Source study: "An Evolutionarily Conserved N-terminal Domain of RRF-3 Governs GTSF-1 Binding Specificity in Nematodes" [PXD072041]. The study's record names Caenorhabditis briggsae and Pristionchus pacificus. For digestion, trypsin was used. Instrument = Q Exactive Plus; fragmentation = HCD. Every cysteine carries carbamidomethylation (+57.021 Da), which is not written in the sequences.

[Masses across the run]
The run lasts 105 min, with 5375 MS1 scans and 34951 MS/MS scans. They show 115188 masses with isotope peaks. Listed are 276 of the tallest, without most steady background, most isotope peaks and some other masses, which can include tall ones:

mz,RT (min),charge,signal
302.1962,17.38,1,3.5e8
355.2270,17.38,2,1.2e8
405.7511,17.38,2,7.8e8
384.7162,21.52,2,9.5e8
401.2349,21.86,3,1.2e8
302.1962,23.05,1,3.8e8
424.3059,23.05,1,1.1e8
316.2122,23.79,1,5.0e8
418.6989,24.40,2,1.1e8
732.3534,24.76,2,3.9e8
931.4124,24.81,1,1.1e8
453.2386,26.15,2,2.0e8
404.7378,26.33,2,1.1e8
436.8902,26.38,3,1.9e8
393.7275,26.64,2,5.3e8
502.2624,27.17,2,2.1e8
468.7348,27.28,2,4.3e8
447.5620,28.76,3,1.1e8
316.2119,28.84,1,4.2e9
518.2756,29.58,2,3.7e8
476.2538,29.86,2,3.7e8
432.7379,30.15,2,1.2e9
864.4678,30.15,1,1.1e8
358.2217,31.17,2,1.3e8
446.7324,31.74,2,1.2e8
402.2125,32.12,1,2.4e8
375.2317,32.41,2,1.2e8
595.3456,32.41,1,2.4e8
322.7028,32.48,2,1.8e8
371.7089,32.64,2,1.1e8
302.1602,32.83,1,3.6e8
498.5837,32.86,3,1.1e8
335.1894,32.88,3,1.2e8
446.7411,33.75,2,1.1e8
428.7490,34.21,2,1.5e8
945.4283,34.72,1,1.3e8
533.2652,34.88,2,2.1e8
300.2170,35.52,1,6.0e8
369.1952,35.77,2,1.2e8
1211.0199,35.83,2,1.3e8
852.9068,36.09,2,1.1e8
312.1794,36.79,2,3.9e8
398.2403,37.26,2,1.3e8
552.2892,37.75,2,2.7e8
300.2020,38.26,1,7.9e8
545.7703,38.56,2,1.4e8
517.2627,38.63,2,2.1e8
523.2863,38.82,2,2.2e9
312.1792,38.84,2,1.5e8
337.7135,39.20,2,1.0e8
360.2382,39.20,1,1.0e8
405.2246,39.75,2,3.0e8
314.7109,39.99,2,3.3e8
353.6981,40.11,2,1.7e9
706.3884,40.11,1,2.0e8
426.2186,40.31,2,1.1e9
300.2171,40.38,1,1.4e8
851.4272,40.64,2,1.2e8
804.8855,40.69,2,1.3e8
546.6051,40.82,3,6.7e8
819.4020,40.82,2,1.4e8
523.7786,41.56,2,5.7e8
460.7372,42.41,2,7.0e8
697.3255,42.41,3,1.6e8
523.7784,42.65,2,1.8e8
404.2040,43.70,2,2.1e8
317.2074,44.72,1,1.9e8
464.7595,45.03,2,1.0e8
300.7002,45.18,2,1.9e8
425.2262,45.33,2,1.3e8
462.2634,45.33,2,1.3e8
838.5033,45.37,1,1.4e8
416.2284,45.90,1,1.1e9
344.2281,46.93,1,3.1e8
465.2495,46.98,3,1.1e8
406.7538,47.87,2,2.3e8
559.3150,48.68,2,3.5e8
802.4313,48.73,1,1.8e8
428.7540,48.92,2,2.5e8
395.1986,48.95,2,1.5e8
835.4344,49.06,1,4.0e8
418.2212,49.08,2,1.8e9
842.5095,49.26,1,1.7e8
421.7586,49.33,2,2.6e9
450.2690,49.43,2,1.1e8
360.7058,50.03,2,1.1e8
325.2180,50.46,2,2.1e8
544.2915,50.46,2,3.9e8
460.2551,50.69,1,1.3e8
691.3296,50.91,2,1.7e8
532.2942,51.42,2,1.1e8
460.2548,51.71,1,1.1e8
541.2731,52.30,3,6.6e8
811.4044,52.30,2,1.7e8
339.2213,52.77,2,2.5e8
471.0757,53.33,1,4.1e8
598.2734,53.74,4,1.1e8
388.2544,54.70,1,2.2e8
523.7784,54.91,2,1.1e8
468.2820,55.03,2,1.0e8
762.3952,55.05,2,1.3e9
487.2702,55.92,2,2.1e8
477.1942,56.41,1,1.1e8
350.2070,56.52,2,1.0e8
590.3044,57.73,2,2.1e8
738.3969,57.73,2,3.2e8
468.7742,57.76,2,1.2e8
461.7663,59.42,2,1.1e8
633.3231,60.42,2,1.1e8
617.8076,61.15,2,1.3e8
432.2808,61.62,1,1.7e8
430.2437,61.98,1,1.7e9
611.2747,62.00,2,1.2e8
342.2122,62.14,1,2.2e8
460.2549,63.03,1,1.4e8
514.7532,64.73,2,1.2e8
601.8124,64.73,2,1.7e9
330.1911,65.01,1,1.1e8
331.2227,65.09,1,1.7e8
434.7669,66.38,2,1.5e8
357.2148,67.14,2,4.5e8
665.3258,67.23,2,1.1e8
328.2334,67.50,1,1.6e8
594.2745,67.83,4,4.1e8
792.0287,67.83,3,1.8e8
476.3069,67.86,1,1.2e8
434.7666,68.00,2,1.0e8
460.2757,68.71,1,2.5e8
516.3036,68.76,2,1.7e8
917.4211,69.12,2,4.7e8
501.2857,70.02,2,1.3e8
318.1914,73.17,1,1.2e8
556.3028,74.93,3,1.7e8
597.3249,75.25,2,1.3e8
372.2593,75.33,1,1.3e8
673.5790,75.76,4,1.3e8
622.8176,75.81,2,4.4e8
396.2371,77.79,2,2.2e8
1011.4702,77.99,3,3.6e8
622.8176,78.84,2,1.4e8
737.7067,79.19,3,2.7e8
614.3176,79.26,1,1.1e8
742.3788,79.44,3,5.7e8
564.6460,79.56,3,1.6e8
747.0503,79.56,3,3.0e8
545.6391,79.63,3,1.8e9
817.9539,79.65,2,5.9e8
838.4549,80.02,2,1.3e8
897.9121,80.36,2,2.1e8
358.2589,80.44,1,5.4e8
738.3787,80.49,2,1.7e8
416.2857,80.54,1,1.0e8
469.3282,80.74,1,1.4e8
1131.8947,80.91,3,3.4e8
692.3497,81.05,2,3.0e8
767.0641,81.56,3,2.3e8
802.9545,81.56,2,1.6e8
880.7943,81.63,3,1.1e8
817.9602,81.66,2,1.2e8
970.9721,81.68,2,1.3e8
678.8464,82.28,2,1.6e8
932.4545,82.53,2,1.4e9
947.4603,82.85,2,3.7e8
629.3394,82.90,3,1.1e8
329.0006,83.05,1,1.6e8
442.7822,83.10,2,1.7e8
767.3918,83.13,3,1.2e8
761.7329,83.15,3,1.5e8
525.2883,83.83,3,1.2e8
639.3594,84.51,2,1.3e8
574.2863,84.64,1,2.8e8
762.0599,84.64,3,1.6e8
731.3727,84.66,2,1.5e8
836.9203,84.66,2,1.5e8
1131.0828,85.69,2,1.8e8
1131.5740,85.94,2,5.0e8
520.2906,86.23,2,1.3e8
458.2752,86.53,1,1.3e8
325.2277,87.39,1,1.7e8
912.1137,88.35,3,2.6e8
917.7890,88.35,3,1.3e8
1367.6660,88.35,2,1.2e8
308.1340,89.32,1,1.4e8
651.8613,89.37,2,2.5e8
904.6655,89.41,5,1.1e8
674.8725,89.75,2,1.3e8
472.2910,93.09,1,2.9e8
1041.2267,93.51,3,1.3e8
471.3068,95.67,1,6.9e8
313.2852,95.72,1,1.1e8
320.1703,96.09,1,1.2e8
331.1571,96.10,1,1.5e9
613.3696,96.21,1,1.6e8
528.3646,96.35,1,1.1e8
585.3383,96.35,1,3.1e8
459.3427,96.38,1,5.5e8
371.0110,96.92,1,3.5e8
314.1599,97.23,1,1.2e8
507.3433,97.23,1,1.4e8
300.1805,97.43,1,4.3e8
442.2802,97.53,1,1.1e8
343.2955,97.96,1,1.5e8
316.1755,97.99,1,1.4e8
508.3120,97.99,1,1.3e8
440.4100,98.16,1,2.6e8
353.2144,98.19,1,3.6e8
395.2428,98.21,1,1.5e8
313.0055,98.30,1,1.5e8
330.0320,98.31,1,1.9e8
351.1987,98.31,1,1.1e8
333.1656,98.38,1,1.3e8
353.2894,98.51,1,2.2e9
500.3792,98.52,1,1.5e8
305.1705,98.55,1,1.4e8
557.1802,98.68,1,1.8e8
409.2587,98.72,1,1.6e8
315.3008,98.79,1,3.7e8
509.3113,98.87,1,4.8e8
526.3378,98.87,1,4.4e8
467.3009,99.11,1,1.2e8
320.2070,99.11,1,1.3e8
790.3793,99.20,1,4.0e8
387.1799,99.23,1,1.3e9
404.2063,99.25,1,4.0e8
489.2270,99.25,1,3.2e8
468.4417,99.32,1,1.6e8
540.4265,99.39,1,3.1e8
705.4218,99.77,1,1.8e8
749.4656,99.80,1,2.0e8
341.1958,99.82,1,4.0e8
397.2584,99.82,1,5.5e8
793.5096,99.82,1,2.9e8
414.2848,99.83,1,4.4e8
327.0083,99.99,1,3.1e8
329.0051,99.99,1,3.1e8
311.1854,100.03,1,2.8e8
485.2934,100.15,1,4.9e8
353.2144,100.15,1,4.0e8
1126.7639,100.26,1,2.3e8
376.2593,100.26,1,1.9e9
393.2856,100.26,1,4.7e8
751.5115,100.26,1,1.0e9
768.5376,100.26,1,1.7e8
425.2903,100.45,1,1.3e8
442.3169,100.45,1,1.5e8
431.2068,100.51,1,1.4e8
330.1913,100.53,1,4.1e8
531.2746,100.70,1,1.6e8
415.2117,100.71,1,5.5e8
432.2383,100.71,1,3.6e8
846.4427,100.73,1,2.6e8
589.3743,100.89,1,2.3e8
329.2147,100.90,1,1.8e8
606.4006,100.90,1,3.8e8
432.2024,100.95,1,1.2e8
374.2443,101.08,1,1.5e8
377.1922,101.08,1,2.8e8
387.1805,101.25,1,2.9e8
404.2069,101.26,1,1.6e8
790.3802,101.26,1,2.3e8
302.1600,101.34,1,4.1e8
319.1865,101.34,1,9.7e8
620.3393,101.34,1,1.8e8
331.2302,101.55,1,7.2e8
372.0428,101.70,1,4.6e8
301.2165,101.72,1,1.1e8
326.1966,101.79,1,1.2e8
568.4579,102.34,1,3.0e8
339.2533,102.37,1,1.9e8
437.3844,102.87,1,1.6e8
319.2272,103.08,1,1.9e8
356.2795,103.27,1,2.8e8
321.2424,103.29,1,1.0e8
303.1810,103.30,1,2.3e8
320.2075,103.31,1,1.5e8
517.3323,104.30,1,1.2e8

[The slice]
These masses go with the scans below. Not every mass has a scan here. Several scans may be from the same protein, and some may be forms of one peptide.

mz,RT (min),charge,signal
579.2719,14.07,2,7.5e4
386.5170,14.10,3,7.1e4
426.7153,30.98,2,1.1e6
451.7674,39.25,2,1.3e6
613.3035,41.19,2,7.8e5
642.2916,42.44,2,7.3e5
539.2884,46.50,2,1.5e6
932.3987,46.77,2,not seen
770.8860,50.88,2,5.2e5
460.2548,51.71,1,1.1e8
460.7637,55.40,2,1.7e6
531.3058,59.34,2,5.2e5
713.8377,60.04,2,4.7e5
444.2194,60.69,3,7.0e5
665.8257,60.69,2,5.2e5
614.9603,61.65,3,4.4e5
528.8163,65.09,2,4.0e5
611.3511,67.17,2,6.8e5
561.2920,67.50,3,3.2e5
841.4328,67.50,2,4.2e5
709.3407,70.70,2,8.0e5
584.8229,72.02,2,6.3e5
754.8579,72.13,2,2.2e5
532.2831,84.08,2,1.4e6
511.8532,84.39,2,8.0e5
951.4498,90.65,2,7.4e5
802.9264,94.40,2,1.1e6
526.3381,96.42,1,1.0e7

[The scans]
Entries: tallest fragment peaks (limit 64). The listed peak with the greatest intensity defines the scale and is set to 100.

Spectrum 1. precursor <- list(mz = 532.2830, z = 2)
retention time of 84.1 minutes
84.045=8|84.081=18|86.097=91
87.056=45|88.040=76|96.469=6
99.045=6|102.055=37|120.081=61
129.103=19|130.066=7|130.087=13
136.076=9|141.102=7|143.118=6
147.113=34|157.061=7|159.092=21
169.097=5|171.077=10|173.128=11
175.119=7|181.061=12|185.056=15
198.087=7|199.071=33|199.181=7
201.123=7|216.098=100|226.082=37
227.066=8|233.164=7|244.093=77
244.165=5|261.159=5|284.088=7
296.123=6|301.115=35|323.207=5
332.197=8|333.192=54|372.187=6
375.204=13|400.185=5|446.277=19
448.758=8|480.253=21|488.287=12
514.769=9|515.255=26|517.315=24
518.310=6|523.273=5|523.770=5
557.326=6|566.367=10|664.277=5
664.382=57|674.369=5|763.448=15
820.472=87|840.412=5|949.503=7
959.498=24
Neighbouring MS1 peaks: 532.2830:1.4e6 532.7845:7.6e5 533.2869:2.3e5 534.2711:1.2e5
Leading candidate: NEGVFALWK - 0.99
Fragment matches: 84.045 [immonium E-H2O], 84.081 [immonium K-NH3], 86.097 [immonium L/I], 87.056 [a1], 102.055 [immonium E], 120.081 [immonium F], 129.103 [y1-H2O], 130.087 [y1-NH3], 147.113 [y1], 159.092 [immonium W], 216.098 [a2], 226.082 [b2-H2O], 227.066 [b2-NH3], 244.093 [b2], 284.088 [b3-NH3], 301.115 [b3], 332.197 [FAL internal], 333.192 [y2], 372.187 [a4], 375.204 [GVFA internal], 400.185 [b4], 446.277 [y3], 517.315 [y4], 523.273 [p-H2O++], 523.770 [p-NH3++], 664.382 [y5], 763.448 [y6], 820.472 [y7]

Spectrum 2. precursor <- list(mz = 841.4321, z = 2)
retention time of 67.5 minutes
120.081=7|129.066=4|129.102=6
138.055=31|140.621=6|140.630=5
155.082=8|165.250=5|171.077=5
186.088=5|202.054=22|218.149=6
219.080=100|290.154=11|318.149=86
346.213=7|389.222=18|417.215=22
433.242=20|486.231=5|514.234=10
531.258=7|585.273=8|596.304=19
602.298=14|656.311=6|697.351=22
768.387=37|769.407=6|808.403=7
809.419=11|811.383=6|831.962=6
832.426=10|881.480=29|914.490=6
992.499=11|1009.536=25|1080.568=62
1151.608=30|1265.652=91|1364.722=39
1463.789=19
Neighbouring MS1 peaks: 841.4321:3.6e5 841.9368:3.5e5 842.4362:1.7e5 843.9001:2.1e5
Leading candidate: AM[Oxidation]VVNAAQLATYSQAK - 0.99
Fragment matches: 129.102 [y1-H2O], 155.082 [b2-CH4SO], 186.088 [NA internal], 218.149 [y2], 219.080 [b2], 290.154 [a3], 318.149 [b3], 346.213 [y3], 389.222 [a4], 417.215 [b4], 433.242 [y4], 514.234 [b5-NH3], 531.258 [b5], 585.273 [b6-NH3], 596.304 [y5], 602.298 [b6], 656.311 [b7-NH3], 697.351 [y6], 768.387 [y7], 832.426 [p-H2O++], 881.480 [y8], 914.490 [b9], 992.499 [y9-NH3], 1009.536 [y9], 1080.568 [y10], 1151.608 [y11], 1265.652 [y12], 1364.722 [y13], 1463.789 [y14]

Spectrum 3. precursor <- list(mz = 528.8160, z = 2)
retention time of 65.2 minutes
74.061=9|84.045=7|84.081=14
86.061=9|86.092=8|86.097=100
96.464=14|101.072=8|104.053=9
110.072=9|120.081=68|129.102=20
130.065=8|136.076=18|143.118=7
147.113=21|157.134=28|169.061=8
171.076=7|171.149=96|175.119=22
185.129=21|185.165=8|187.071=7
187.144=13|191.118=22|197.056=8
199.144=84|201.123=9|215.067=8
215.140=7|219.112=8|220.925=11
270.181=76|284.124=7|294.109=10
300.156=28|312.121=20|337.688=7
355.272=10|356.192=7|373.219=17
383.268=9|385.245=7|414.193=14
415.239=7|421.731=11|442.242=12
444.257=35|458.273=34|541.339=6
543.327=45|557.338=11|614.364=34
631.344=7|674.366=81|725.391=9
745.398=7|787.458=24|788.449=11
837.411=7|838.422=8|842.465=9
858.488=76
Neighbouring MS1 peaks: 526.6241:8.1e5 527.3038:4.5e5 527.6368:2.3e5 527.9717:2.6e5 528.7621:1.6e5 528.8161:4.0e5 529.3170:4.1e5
Leading candidate: VVAIMVAPTR - 0.99
Fragment matches: 74.061 [immonium T], 86.097 [immonium L/I], 104.053 [immonium M], 157.134 [AI-CO internal], 171.149 [a2], 175.119 [y1], 185.129 [AI internal], 199.144 [b2], 270.181 [b3], 337.688 [y6++], 355.272 [a4], 356.192 [y3-NH3], 373.219 [y3], 383.268 [b4], 415.239 [VAIM internal], 444.257 [y4], 543.327 [y5], 674.366 [y6], 787.458 [y7], 858.488 [y8]

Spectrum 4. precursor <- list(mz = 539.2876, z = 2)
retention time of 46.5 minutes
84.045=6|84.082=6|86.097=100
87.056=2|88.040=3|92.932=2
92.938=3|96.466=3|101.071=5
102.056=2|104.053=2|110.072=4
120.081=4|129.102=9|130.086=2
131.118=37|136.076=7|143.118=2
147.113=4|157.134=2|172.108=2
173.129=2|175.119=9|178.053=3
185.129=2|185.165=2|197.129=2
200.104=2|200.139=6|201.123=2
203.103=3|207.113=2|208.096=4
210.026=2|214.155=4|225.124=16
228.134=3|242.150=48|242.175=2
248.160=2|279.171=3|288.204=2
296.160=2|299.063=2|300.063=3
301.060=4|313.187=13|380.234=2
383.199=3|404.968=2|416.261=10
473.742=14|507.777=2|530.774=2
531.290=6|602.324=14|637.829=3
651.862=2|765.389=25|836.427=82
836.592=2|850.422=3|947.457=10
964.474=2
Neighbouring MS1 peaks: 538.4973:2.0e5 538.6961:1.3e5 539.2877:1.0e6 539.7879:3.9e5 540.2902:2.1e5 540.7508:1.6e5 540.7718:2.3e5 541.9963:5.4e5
Leading candidate: LQAYADQIR - 0.99
Fragment matches: 84.045 [immonium Q-NH3], 86.097 [immonium L/I], 88.040 [immonium D], 101.071 [immonium Q], 136.076 [immonium Y], 172.108 [QA-CO internal], 175.119 [y1], 200.104 [QA internal], 214.155 [a2], 225.124 [b2-NH3], 242.150 [b2], 288.204 [y2], 296.160 [b3-NH3], 313.187 [b3], 383.199 [y6++], 416.261 [y3], 473.742 [y8-H2O++], 530.774 [p-NH3++], 531.290 [y4], 602.324 [y5], 765.389 [y6], 836.427 [y7], 947.457 [y8-NH3], 964.474 [y8]

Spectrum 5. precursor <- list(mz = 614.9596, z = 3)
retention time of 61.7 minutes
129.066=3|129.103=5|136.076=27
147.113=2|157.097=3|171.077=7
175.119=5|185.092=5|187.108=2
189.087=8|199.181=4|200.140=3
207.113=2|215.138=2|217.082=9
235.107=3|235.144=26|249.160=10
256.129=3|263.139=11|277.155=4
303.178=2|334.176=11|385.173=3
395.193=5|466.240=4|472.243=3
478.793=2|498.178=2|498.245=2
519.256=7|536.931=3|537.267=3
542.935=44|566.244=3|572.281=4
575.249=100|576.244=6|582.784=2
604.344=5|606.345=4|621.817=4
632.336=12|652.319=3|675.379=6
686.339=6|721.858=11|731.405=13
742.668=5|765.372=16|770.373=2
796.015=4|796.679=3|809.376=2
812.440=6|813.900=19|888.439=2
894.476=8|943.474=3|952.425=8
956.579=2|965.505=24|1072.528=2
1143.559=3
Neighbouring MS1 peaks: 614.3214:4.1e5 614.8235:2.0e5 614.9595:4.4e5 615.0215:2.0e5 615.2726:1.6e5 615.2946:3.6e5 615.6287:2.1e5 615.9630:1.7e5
Leading candidate: TDPSAEVAEMHATSIGAR - 0.99
Fragment matches: 175.119 [y1], 189.087 [a2], 217.082 [b2], 256.129 [PSA internal], 303.178 [y3], 385.173 [PSAE internal], 472.243 [y9++], 542.935 [y16+++], 572.281 [y11++], 604.344 [y6], 621.817 [y12++], 675.379 [y7], 686.339 [y13++], 721.858 [y14++], 765.372 [y15++], 812.440 [y8], 813.900 [y16++], 943.474 [y9], 1072.528 [y10], 1143.559 [y11]

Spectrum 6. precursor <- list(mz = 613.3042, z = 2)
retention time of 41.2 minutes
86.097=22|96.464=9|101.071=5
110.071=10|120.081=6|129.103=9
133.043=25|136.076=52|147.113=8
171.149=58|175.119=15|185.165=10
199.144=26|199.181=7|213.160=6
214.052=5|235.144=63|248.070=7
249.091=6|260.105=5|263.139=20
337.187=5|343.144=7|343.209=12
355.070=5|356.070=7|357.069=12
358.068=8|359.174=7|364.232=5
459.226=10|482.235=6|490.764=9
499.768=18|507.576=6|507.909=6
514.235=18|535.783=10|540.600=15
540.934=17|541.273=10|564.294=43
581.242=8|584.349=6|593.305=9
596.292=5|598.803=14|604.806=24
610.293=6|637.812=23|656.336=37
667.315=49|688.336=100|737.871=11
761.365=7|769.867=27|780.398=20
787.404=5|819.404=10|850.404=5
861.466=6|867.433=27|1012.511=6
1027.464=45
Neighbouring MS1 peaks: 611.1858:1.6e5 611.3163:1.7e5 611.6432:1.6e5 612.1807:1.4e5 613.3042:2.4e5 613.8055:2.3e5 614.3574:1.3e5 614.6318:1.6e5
Leading candidate: VVCSIGQSGYR - 0.99
Fragment matches: 86.097 [immonium L/I], 101.071 [immonium Q], 133.043 [immonium C(cam)], 136.076 [immonium Y], 171.149 [a2], 175.119 [y1], 199.144 [b2], 359.174 [b3], 482.235 [y4], 514.235 [y9++], 610.293 [y5], 667.315 [y6], 780.398 [y7], 850.404 [y8-NH3], 867.433 [y8], 1027.464 [y9]

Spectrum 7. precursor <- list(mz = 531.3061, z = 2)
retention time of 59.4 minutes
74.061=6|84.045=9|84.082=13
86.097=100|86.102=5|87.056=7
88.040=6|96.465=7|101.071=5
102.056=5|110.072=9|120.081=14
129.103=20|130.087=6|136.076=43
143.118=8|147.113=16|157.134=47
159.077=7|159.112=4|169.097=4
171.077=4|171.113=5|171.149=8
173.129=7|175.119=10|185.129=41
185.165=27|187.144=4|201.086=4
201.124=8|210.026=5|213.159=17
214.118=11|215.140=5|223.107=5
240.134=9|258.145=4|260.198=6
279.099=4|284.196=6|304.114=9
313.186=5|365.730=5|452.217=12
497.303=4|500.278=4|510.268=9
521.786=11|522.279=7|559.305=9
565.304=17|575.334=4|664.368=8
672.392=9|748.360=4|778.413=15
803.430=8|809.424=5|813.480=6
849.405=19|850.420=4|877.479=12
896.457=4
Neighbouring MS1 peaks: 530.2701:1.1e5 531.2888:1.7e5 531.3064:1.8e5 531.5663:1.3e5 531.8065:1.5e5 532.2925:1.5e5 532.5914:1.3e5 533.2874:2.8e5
Leading candidate: AIVNVIGM[Oxidation]TK - 0.99
Fragment matches: 74.061 [immonium T], 84.082 [immonium K-NH3], 86.097 [immonium L/I], 87.056 [immonium N], 129.103 [y1-H2O], 130.087 [y1-NH3], 147.113 [y1], 157.134 [a2], 185.129 [b2], 284.196 [b3], 313.186 [VNV internal], 452.217 [y4], 497.303 [b5], 565.304 [y5], 664.368 [y6], 778.413 [y7], 813.480 [y8-CH4SO], 877.479 [y8]

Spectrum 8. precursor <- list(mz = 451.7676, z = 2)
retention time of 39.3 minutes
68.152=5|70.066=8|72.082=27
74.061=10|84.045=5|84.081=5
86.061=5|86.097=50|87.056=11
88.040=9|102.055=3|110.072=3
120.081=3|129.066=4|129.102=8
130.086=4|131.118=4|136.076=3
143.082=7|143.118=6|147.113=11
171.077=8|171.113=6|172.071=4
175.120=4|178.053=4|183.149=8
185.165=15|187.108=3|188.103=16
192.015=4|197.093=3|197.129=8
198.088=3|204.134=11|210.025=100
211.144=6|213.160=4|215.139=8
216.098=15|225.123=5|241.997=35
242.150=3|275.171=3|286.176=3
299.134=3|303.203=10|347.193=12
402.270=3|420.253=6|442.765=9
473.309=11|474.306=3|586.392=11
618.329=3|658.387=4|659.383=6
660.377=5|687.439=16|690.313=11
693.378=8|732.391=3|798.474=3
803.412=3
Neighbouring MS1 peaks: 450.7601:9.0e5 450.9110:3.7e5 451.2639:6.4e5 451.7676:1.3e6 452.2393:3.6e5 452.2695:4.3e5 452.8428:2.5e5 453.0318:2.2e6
Leading candidate: NTTIAVVGK - 0.98
Fragment matches: 72.082 [immonium V], 74.061 [immonium T], 84.081 [immonium K-NH3], 86.097 [immonium L/I], 87.056 [a1], 129.102 [y1-H2O], 130.086 [y1-NH3], 147.113 [y1], 187.108 [y2-NH3], 188.103 [a2], 198.088 [b2-H2O], 204.134 [y2], 216.098 [b2], 286.176 [y3-NH3], 299.134 [b3-H2O], 303.203 [y3], 402.270 [y4], 442.765 [p-H2O++], 473.309 [y5], 586.392 [y6], 687.439 [y7]

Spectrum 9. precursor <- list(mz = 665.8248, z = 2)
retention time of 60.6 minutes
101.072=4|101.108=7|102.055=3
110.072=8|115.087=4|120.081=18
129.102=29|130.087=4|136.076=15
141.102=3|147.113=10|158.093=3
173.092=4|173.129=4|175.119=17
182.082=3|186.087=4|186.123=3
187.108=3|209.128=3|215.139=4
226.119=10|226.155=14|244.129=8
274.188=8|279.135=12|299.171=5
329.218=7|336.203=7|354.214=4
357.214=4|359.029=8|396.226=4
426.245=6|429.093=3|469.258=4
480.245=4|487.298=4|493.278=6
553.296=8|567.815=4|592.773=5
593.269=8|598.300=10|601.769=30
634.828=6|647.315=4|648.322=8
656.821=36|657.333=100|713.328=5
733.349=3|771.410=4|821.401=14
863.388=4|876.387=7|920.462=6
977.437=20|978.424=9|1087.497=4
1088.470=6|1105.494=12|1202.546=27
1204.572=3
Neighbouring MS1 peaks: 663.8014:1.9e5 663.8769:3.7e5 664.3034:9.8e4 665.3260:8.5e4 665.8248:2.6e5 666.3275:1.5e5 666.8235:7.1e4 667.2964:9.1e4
Leading candidate: KPQTYDEFFR - 0.99
Fragment matches: 101.072 [immonium Q], 101.108 [a1], 102.055 [immonium E], 120.081 [immonium F], 136.076 [immonium Y], 158.093 [y1-NH3], 175.119 [y1], 209.128 [b2-NH3], 226.119 [PQ internal], 226.155 [b2], 336.203 [b3-H2O], 354.214 [b3], 469.258 [y3], 592.773 [y9-H2O++], 593.269 [y9-NH3++], 598.300 [y4], 656.821 [p-H2O++], 713.328 [y5], 733.349 [b6], 876.387 [y6], 977.437 [y7], 1087.497 [y8-H2O], 1088.470 [y8-NH3], 1105.494 [y8], 1202.546 [y9]

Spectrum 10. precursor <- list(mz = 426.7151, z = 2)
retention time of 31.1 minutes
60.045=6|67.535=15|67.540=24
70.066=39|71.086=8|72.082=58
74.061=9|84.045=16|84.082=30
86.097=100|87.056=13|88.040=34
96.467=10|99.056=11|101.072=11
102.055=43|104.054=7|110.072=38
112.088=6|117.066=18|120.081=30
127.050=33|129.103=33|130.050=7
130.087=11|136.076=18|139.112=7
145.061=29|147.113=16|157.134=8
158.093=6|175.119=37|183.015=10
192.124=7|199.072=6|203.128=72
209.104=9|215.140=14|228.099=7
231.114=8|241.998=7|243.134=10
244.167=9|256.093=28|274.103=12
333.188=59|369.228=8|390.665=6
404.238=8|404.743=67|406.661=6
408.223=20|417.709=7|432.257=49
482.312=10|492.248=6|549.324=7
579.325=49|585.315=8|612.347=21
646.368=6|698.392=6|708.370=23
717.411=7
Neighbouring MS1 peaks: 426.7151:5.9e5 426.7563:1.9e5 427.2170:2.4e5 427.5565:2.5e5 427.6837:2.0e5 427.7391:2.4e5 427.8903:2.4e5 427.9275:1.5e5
Leading candidate: GSEFVSAR - 0.99
Fragment matches: 60.045 [immonium S], 72.082 [immonium V], 84.045 [immonium E-H2O], 102.055 [immonium E], 112.088 [immonium R-NH3], 117.066 [a2], 120.081 [immonium F], 127.050 [b2-H2O], 145.061 [b2], 158.093 [y1-NH3], 175.119 [y1], 256.093 [b3-H2O], 274.103 [b3], 333.188 [y3], 417.709 [p-H2O++], 432.257 [y4], 579.325 [y5], 708.370 [y6]

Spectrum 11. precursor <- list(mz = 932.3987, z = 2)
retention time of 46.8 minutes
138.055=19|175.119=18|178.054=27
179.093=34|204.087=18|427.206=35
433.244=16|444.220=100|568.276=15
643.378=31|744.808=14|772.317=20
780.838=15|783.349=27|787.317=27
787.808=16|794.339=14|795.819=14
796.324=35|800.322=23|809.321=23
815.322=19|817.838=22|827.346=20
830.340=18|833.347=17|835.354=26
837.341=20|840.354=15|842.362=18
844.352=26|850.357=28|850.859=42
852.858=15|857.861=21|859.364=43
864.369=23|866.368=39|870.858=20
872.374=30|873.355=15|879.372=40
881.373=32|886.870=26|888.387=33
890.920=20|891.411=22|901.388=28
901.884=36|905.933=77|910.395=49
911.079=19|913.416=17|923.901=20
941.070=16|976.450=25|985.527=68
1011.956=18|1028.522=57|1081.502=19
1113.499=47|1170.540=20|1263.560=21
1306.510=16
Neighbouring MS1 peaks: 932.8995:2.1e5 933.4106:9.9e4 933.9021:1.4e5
Leading candidate: no confident match

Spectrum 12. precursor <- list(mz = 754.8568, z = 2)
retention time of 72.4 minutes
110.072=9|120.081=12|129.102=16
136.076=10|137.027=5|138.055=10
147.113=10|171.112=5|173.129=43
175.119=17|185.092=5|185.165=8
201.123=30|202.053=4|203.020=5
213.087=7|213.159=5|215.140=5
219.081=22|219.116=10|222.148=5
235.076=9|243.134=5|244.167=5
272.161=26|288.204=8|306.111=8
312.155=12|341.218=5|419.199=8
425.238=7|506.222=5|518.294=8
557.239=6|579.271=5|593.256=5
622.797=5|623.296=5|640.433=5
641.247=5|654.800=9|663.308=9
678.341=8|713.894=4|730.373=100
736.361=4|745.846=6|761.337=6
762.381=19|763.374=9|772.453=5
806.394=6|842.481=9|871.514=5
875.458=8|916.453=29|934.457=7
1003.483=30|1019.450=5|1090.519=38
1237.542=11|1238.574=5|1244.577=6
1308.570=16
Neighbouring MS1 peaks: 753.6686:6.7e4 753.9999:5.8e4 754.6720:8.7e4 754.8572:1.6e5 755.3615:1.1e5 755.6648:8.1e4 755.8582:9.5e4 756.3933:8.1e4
Leading candidate: SIAM[Oxidation]SSWPDTELR - 0.99
Fragment matches: 173.129 [a2], 175.119 [y1], 185.092 [PD-CO internal], 201.123 [b2], 213.087 [PD internal], 215.140 [EL-CO internal], 219.081 [AM[Oxidation] internal], 235.076 [M[Oxidation]S internal], 243.134 [EL internal], 244.167 [a3], 272.161 [b3], 288.204 [y2], 306.111 [AM[Oxidation]S internal], 419.199 [b4], 506.222 [b5], 518.294 [y4], 593.256 [b6], 622.797 [y11-CH4SO++], 623.296 [y11-CH4SO++ M+1], 654.800 [y11++], 730.373 [y6], 745.846 [p-H2O++], 761.337 [b7-H2O], 916.453 [y7], 1003.483 [y8], 1090.519 [y9], 1237.542 [y10]

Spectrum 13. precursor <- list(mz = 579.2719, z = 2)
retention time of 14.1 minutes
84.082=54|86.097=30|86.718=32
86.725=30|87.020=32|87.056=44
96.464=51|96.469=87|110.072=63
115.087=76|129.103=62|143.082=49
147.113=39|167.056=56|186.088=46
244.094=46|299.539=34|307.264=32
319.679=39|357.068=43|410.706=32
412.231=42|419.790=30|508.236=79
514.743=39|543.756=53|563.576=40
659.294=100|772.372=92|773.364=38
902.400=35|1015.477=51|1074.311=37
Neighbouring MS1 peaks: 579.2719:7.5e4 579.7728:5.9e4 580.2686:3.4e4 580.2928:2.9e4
Leading candidate: AANELCSHQK - 0.99
Fragment matches: 84.082 [immonium K-NH3], 86.097 [immonium L/I], 87.056 [immonium N], 110.072 [immonium H], 115.087 [a2], 129.103 [y1-H2O], 143.082 [b2], 147.113 [y1], 186.088 [AN internal], 244.094 [NE internal], 412.231 [y3], 508.236 [y8++], 543.756 [y9++], 772.372 [y6], 1015.477 [y8]

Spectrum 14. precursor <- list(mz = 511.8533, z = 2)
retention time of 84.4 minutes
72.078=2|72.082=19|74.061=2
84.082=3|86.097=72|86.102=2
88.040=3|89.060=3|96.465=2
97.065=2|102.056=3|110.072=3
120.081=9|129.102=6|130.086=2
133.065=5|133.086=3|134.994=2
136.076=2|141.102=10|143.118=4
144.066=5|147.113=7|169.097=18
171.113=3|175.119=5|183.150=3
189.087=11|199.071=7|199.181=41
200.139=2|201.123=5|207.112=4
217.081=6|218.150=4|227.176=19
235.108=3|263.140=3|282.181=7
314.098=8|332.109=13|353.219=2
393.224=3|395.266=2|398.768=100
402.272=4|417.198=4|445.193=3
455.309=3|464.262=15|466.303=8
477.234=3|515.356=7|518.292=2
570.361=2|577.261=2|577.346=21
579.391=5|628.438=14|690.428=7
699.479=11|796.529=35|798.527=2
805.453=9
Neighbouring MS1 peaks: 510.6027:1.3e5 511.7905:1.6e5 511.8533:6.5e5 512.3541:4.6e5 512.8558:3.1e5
Leading candidate: ILPAIIAIAK - 0.99
Fragment matches: 84.082 [immonium K-NH3], 86.097 [immonium L/I], 129.102 [y1-H2O], 130.086 [y1-NH3], 141.102 [PA-CO internal], 147.113 [y1], 169.097 [PA internal], 199.181 [a2], 200.139 [y2-H2O], 201.123 [y2-NH3], 218.150 [y2], 227.176 [b2], 282.181 [LPA internal], 395.266 [b4], 398.768 [y8++], 402.272 [y4], 455.309 [y9++], 466.303 [PAIIA internal], 515.356 [y5], 628.438 [y6], 699.479 [y7], 796.529 [y8]

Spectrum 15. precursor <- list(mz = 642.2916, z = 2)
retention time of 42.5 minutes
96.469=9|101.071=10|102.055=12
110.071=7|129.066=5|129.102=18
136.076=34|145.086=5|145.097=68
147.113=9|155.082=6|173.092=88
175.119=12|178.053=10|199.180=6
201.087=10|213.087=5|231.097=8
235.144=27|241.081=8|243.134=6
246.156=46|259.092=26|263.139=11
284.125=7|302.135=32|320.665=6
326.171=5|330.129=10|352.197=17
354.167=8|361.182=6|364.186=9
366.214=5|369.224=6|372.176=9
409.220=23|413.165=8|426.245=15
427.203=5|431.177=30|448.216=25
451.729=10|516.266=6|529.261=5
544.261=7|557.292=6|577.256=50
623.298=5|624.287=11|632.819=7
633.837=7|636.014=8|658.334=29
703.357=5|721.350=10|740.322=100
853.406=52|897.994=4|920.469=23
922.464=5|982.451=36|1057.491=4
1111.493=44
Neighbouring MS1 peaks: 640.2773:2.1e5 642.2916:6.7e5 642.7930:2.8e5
Leading candidate: TAEELYESDAR - 0.99
Fragment matches: 102.055 [immonium E], 136.076 [immonium Y], 145.097 [a2], 155.082 [b2-H2O], 173.092 [b2], 175.119 [y1], 201.087 [AE internal], 231.097 [EE-CO internal], 241.081 [EE-H2O internal], 243.134 [EL internal], 246.156 [y2], 259.092 [EE internal], 284.125 [b3-H2O], 302.135 [b3], 330.129 [AEE internal], 354.167 [EEL-H2O internal], 361.182 [y3], 372.176 [EEL internal], 413.165 [b4-H2O], 427.203 [y7++], 431.177 [b4], 448.216 [y4], 516.266 [a5], 544.261 [b5], 577.256 [y5], 740.322 [y6], 853.406 [y7], 982.451 [y8], 1111.493 [y9]

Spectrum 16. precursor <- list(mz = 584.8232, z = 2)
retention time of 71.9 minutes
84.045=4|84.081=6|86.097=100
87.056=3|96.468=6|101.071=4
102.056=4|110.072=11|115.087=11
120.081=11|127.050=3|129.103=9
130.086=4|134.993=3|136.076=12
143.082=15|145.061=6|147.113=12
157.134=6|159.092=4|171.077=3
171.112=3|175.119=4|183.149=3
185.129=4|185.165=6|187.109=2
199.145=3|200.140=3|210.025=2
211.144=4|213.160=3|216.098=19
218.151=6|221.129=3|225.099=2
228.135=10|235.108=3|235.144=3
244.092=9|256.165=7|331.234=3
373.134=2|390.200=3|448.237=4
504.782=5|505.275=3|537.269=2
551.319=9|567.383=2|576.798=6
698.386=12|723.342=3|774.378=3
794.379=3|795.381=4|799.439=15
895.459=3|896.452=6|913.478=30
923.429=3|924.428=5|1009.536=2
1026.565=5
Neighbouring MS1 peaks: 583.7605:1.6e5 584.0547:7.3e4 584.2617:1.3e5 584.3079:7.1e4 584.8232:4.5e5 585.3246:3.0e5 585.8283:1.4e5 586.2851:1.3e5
Leading candidate: AAINTFGYIAK - 0.99
Fragment matches: 84.081 [immonium K-NH3], 86.097 [immonium L/I], 87.056 [immonium N], 115.087 [a2], 120.081 [immonium F], 129.103 [y1-H2O], 130.086 [y1-NH3], 136.076 [immonium Y], 143.082 [b2], 147.113 [y1], 157.134 [AI-CO internal], 185.129 [AI internal], 200.140 [y2-H2O], 216.098 [NT internal], 218.151 [y2], 228.135 [IN internal], 256.165 [b3], 331.234 [y3], 448.237 [y8-H2O++], 504.782 [y9-H2O++], 505.275 [y9-NH3++], 551.319 [y5], 698.386 [y6], 799.439 [y7], 895.459 [y8-H2O], 896.452 [y8-NH3], 913.478 [y8], 1009.536 [y9-NH3], 1026.565 [y9]

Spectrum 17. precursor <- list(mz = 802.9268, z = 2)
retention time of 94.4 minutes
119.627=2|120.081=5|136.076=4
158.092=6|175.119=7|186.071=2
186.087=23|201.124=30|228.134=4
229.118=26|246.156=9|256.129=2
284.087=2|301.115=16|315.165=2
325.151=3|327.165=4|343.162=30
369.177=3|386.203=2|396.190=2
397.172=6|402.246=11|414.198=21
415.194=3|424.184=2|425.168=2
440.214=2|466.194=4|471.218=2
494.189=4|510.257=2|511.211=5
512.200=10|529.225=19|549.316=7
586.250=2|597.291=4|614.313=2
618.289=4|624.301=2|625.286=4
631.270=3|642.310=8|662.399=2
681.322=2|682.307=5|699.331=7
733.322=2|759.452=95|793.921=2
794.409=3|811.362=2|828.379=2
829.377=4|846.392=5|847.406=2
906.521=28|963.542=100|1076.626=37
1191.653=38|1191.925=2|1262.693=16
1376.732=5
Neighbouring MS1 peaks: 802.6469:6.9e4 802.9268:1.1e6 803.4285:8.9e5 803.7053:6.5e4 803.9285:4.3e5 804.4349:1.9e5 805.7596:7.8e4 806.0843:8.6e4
Leading candidate: DLNADLGFPLFGVAR - 0.99
Fragment matches: 120.081 [immonium F], 158.092 [y1-NH3], 175.119 [y1], 186.087 [NA internal], 201.124 [a2], 228.134 [LN internal], 229.118 [b2], 246.156 [y2], 301.115 [NAD internal], 315.165 [a3], 325.151 [b3-H2O], 343.162 [b3], 386.203 [a4], 396.190 [b4-H2O], 397.172 [b4-NH3], 402.246 [y4], 414.198 [b4], 511.211 [b5-H2O], 512.200 [b5-NH3], 529.225 [b5], 549.316 [y5], 614.313 [a6], 624.301 [b6-H2O], 625.286 [b6-NH3], 642.310 [b6], 662.399 [y6], 681.322 [b7-H2O], 682.307 [b7-NH3], 699.331 [b7], 759.452 [y7], 793.921 [p-H2O++], 794.409 [p-NH3++], 829.377 [b8-NH3], 846.392 [b8], 906.521 [y8], 963.542 [y9], 1076.626 [y10], 1191.653 [y11], 1262.693 [y12], 1376.732 [y13]

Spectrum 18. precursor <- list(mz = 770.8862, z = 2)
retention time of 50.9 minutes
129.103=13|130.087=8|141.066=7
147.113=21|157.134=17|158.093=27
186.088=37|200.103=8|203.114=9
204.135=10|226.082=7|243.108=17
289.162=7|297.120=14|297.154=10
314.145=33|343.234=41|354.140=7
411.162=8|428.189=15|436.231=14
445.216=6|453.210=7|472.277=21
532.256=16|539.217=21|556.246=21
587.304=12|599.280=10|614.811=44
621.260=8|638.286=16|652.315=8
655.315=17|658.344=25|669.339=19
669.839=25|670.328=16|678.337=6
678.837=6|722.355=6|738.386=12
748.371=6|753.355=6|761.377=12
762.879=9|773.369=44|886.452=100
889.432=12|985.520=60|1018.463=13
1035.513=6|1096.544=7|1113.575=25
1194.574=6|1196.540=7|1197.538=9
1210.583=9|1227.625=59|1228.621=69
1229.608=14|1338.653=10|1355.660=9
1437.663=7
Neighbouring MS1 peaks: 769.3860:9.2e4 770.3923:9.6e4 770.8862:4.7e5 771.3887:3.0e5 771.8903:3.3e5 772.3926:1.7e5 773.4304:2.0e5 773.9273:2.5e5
Leading candidate: NAQNQVLDADEPVK - 0.99
Fragment matches: 129.103 [y1-H2O], 130.087 [y1-NH3], 147.113 [y1], 158.093 [a2], 186.088 [b2], 200.103 [AQ internal], 243.108 [QN internal], 297.120 [b3-NH3], 314.145 [b3], 343.234 [y3], 411.162 [b4-NH3], 428.189 [b4], 472.277 [y4], 539.217 [b5-NH3], 556.246 [b5], 587.304 [y5], 638.286 [b6-NH3], 655.315 [b6], 658.344 [y6], 669.339 [y12-H2O++], 669.839 [y12-NH3++], 678.337 [y12++], 678.837 [y12++ M+1], 773.369 [y7], 886.452 [y8], 985.520 [y9], 1096.544 [y10-NH3], 1113.575 [y10], 1210.583 [y11-NH3], 1227.625 [y11], 1228.621 [y11 M+1], 1338.653 [y12-NH3]

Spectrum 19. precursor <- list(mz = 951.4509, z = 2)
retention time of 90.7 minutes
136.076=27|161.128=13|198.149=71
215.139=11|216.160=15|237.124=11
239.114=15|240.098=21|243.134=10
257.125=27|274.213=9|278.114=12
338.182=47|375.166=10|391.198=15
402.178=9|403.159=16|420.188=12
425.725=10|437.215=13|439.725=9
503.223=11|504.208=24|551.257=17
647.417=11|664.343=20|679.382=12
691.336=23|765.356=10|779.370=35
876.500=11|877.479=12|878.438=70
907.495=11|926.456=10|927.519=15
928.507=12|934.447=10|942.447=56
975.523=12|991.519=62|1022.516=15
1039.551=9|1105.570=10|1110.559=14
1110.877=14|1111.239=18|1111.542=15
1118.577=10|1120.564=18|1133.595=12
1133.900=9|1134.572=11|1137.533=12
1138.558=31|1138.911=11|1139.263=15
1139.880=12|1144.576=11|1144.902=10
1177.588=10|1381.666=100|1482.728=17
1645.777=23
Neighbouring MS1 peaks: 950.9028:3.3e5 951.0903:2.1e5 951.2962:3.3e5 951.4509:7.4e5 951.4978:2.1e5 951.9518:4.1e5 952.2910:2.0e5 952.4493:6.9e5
Leading candidate: QQYTPFDDLDILDYR - 0.99
Fragment matches: 136.076 [immonium Y], 239.114 [b2-H2O], 240.098 [b2-NH3], 257.125 [b2], 338.182 [y2], 402.178 [b3-H2O], 403.159 [b3-NH3], 420.188 [b3], 503.223 [b4-H2O], 504.208 [b4-NH3], 679.382 [y5], 691.336 [y11++], 765.356 [b6], 907.495 [y7], 942.447 [p-H2O++], 1022.516 [y8], 1137.533 [y9], 1381.666 [y11], 1645.777 [y13]

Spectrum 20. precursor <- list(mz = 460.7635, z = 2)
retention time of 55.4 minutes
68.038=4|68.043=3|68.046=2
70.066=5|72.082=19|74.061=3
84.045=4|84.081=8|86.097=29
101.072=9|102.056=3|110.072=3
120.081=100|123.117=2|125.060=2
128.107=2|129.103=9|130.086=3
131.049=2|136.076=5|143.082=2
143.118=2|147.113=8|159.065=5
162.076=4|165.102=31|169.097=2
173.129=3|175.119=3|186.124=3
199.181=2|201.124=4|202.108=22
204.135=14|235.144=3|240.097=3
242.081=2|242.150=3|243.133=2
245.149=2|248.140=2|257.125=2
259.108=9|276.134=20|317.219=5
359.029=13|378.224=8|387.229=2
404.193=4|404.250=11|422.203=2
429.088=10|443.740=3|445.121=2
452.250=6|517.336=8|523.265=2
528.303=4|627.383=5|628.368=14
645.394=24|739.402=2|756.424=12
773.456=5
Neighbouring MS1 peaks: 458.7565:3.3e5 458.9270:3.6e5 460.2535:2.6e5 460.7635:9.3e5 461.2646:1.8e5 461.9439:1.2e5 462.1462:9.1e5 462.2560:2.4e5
Leading candidate: FQQLSLGK - 0.99
Fragment matches: 84.045 [immonium Q-NH3], 84.081 [immonium K-NH3], 86.097 [immonium L/I], 101.072 [immonium Q], 120.081 [immonium F], 129.103 [y1-H2O], 130.086 [y1-NH3], 147.113 [y1], 173.129 [LS-CO internal], 186.124 [y2-H2O], 201.124 [LS internal], 204.135 [y2], 242.150 [QL internal], 248.140 [a2], 257.125 [QQ internal], 259.108 [b2-NH3], 276.134 [b2], 317.219 [y3], 378.224 [y7-H2O++], 387.229 [y7++], 404.193 [b3], 404.250 [y4], 452.250 [p-NH3++], 517.336 [y5], 627.383 [y6-H2O], 628.368 [y6-NH3], 645.394 [y6], 756.424 [y7-NH3], 773.456 [y7]

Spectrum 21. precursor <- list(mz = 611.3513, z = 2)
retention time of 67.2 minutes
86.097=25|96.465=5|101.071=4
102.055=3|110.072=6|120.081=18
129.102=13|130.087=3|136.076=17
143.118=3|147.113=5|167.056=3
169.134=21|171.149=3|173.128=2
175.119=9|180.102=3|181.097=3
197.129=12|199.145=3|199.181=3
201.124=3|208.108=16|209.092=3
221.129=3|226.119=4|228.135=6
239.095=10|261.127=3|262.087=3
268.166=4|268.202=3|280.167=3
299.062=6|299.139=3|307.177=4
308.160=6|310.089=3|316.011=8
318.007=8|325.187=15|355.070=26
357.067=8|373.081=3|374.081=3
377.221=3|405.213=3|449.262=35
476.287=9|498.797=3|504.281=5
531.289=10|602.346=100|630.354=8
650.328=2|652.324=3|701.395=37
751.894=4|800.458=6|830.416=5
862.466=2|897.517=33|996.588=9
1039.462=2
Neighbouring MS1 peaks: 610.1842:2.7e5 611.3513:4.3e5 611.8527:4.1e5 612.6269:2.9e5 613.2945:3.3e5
Leading candidate: QPVPVAVLNER - 0.99
Fragment matches: 86.097 [immonium L/I], 101.071 [a1], 102.055 [immonium E], 169.134 [PV-CO internal], 175.119 [y1], 197.129 [PV internal], 208.108 [b2-H2O], 209.092 [b2-NH3], 226.119 [b2], 228.135 [LN internal], 268.166 [PVA internal], 307.177 [b3-H2O], 308.160 [b3-NH3], 325.187 [b3], 405.213 [b4-NH3], 449.262 [y8++], 498.797 [y9++], 504.281 [b5-NH3], 531.289 [y4], 602.346 [p-H2O++], 630.354 [y5], 701.395 [y6], 800.458 [y7], 897.517 [y8], 996.588 [y9]

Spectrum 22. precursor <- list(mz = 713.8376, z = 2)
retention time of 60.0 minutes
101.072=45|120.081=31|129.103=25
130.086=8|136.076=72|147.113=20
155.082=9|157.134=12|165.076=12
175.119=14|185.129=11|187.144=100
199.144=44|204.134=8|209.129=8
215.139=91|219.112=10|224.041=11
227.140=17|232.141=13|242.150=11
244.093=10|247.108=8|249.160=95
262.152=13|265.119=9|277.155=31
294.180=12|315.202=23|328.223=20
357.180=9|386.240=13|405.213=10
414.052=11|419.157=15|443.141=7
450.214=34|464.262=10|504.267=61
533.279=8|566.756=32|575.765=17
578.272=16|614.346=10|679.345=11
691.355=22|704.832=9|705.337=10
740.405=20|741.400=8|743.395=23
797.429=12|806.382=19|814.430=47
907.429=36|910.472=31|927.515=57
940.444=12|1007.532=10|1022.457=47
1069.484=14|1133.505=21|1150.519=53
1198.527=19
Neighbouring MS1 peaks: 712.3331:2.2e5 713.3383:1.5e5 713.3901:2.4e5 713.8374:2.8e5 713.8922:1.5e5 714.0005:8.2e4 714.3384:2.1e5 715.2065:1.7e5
Leading candidate: YLQDTDLQGMSR - 0.99
Fragment matches: 101.072 [immonium Q], 136.076 [immonium Y], 175.119 [y1], 249.160 [a2], 262.152 [y2], 277.155 [b2], 357.180 [LQD internal], 405.213 [b3], 450.214 [y4], 566.756 [y10-H2O++], 575.765 [y10++], 578.272 [y5], 691.355 [y6], 704.832 [p-H2O++], 705.337 [p-H2O++ M+1], 806.382 [y7], 907.429 [y8], 1022.457 [y9], 1150.519 [y10]

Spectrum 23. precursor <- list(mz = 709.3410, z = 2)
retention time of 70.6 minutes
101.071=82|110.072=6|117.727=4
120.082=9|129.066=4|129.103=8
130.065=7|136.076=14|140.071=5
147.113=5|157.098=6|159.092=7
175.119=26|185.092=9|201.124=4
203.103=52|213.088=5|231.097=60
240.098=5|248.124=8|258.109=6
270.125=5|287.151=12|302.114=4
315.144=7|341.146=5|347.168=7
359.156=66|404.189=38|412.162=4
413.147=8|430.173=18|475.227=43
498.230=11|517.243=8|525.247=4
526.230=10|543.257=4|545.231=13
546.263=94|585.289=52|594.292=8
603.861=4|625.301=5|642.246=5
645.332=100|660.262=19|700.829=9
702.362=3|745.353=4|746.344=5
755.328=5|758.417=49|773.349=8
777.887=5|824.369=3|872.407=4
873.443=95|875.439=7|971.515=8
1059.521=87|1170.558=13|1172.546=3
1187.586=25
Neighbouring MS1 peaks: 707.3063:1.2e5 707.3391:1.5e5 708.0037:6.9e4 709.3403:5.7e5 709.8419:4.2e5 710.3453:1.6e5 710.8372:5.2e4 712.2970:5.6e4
Leading candidate: TEQWDIVAAGGDR - 0.99
Fragment matches: 101.071 [immonium Q], 129.066 [AG internal], 159.092 [immonium W], 175.119 [y1], 203.103 [a2], 213.088 [b2-H2O], 231.097 [b2], 240.098 [EQ-H2O internal], 258.109 [EQ internal], 287.151 [QW-CO internal], 302.114 [WD internal], 315.144 [QW internal], 341.146 [b3-H2O], 347.168 [y3], 359.156 [b3], 404.189 [y4], 430.173 [QWD internal], 475.227 [y5], 517.243 [a4], 543.257 [QWDI internal], 545.231 [b4], 546.263 [y6], 585.289 [y11-H2O++], 594.292 [y11++], 642.246 [b5-H2O], 645.332 [y7], 660.262 [b5], 700.829 [p-NH3++], 745.353 [a6], 755.328 [b6-H2O], 758.417 [y8], 773.349 [b6], 872.407 [b7], 873.443 [y9], 1059.521 [y10], 1170.558 [y11-NH3], 1187.586 [y11]

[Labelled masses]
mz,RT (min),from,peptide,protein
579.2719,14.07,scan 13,AANELCSHQK,Proteasome subunit alpha type (A0A8R1U1M2)
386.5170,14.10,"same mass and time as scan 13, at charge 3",AANELCSHQK,Proteasome subunit alpha type (A0A8R1U1M2)
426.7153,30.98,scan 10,GSEFVSAR,HEAT domain-containing protein (A0A2A6BR19)
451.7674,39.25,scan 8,NTTIAVVGK,Proteasome subunit alpha type (A0A8R1U1M2)
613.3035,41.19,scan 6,VVCSIGQSGYR,RNA helicase (A0A2A6CAL9)
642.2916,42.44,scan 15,TAEELYESDAR,RNA helicase (A0A2A6CAL9)
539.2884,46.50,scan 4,LQAYADQIR,Peptidase (A0A2A6B4N1)
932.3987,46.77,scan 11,unlabelled,-
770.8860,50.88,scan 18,NAQNQVLDADEPVK,RNA helicase (A0A2A6CAL9)
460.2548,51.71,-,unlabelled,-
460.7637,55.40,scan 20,FQQLSLGK,Peptidase (A0A2A6B4N1)
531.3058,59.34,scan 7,AIVNVIGM[Oxidation]TK,HEAT domain-containing protein (A0A2A6BR19)
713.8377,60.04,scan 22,YLQDTDLQGMSR,Peptidase (A0A2A6B4N1)
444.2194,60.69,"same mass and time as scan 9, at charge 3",KPQTYDEFFR,Peptidase (A0A2A6B4N1)
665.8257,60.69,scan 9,KPQTYDEFFR,Peptidase (A0A2A6B4N1)
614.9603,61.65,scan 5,TDPSAEVAEMHATSIGAR,Proteasome subunit alpha type (A0A8R1U1M2)
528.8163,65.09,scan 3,VVAIMVAPTR,RNA helicase (A0A2A6CAL9)
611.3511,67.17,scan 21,QPVPVAVLNER,Proteasome subunit alpha type (A0A8R1U1M2)
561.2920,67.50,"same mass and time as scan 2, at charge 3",AM[Oxidation]VVNAAQLATYSQAK,misc-1
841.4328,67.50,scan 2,AM[Oxidation]VVNAAQLATYSQAK,misc-1
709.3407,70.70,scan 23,TEQWDIVAAGGDR,Peptidase (A0A2A6B4N1)
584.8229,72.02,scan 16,AAINTFGYIAK,HEAT domain-containing protein (A0A2A6BR19)
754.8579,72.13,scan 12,SIAM[Oxidation]SSWPDTELR,Peptidase (A0A2A6B4N1)
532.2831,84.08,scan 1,NEGVFALWK,misc-1
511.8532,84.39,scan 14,ILPAIIAIAK,RNA helicase (A0A2A6CAL9)
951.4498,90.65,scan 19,QQYTPFDDLDILDYR,Peptidase (A0A2A6B4N1)
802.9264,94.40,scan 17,DLNADLGFPLFGVAR,Peptidase (A0A2A6B4N1)
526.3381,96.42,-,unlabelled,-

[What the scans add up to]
- Scans 1 and 2: 2 peptides of Mitochondrial 2-oxoglutarate/malate carrier protein (misc-1, A8X3W6, Caenorhabditis briggsae). These scans cover residues 178-193 and 259-267 of its 307 residues.
- Scans 3, 6, 14, 15 and 18: 5 peptides of RNA helicase (WBGene00118363, A0A2A6CAL9, Pristionchus pacificus). These scans cover residues 500-524, 612-621, 644-654 and 922-931 of its 1105 residues.
- Scans 4, 9, 12, 17, 19, 20, 22 and 23: 8 peptides of Peptidase (WBGene00096502, A0A2A6B4N1, Pristionchus pacificus). These scans cover residues 95-106, 171-195, 249-257, 300-312, 316-338 and 577-589 of its 1133 residues.
- Scans 5, 8, 13 and 21: 4 peptides of Proteasome subunit alpha type (WBGene00089599, A0A8R1U1M2, Pristionchus pacificus). These scans cover residues 52-61, 101-111, 147-164 and 209-217 of its 285 residues.
- Scans 7, 10 and 16: 3 peptides of HEAT domain-containing protein (WBGene00091993, A0A2A6BR19, Pristionchus pacificus). These scans cover residues 1021-1030, 1068-1075 and 1098-1108 of its 1348 residues.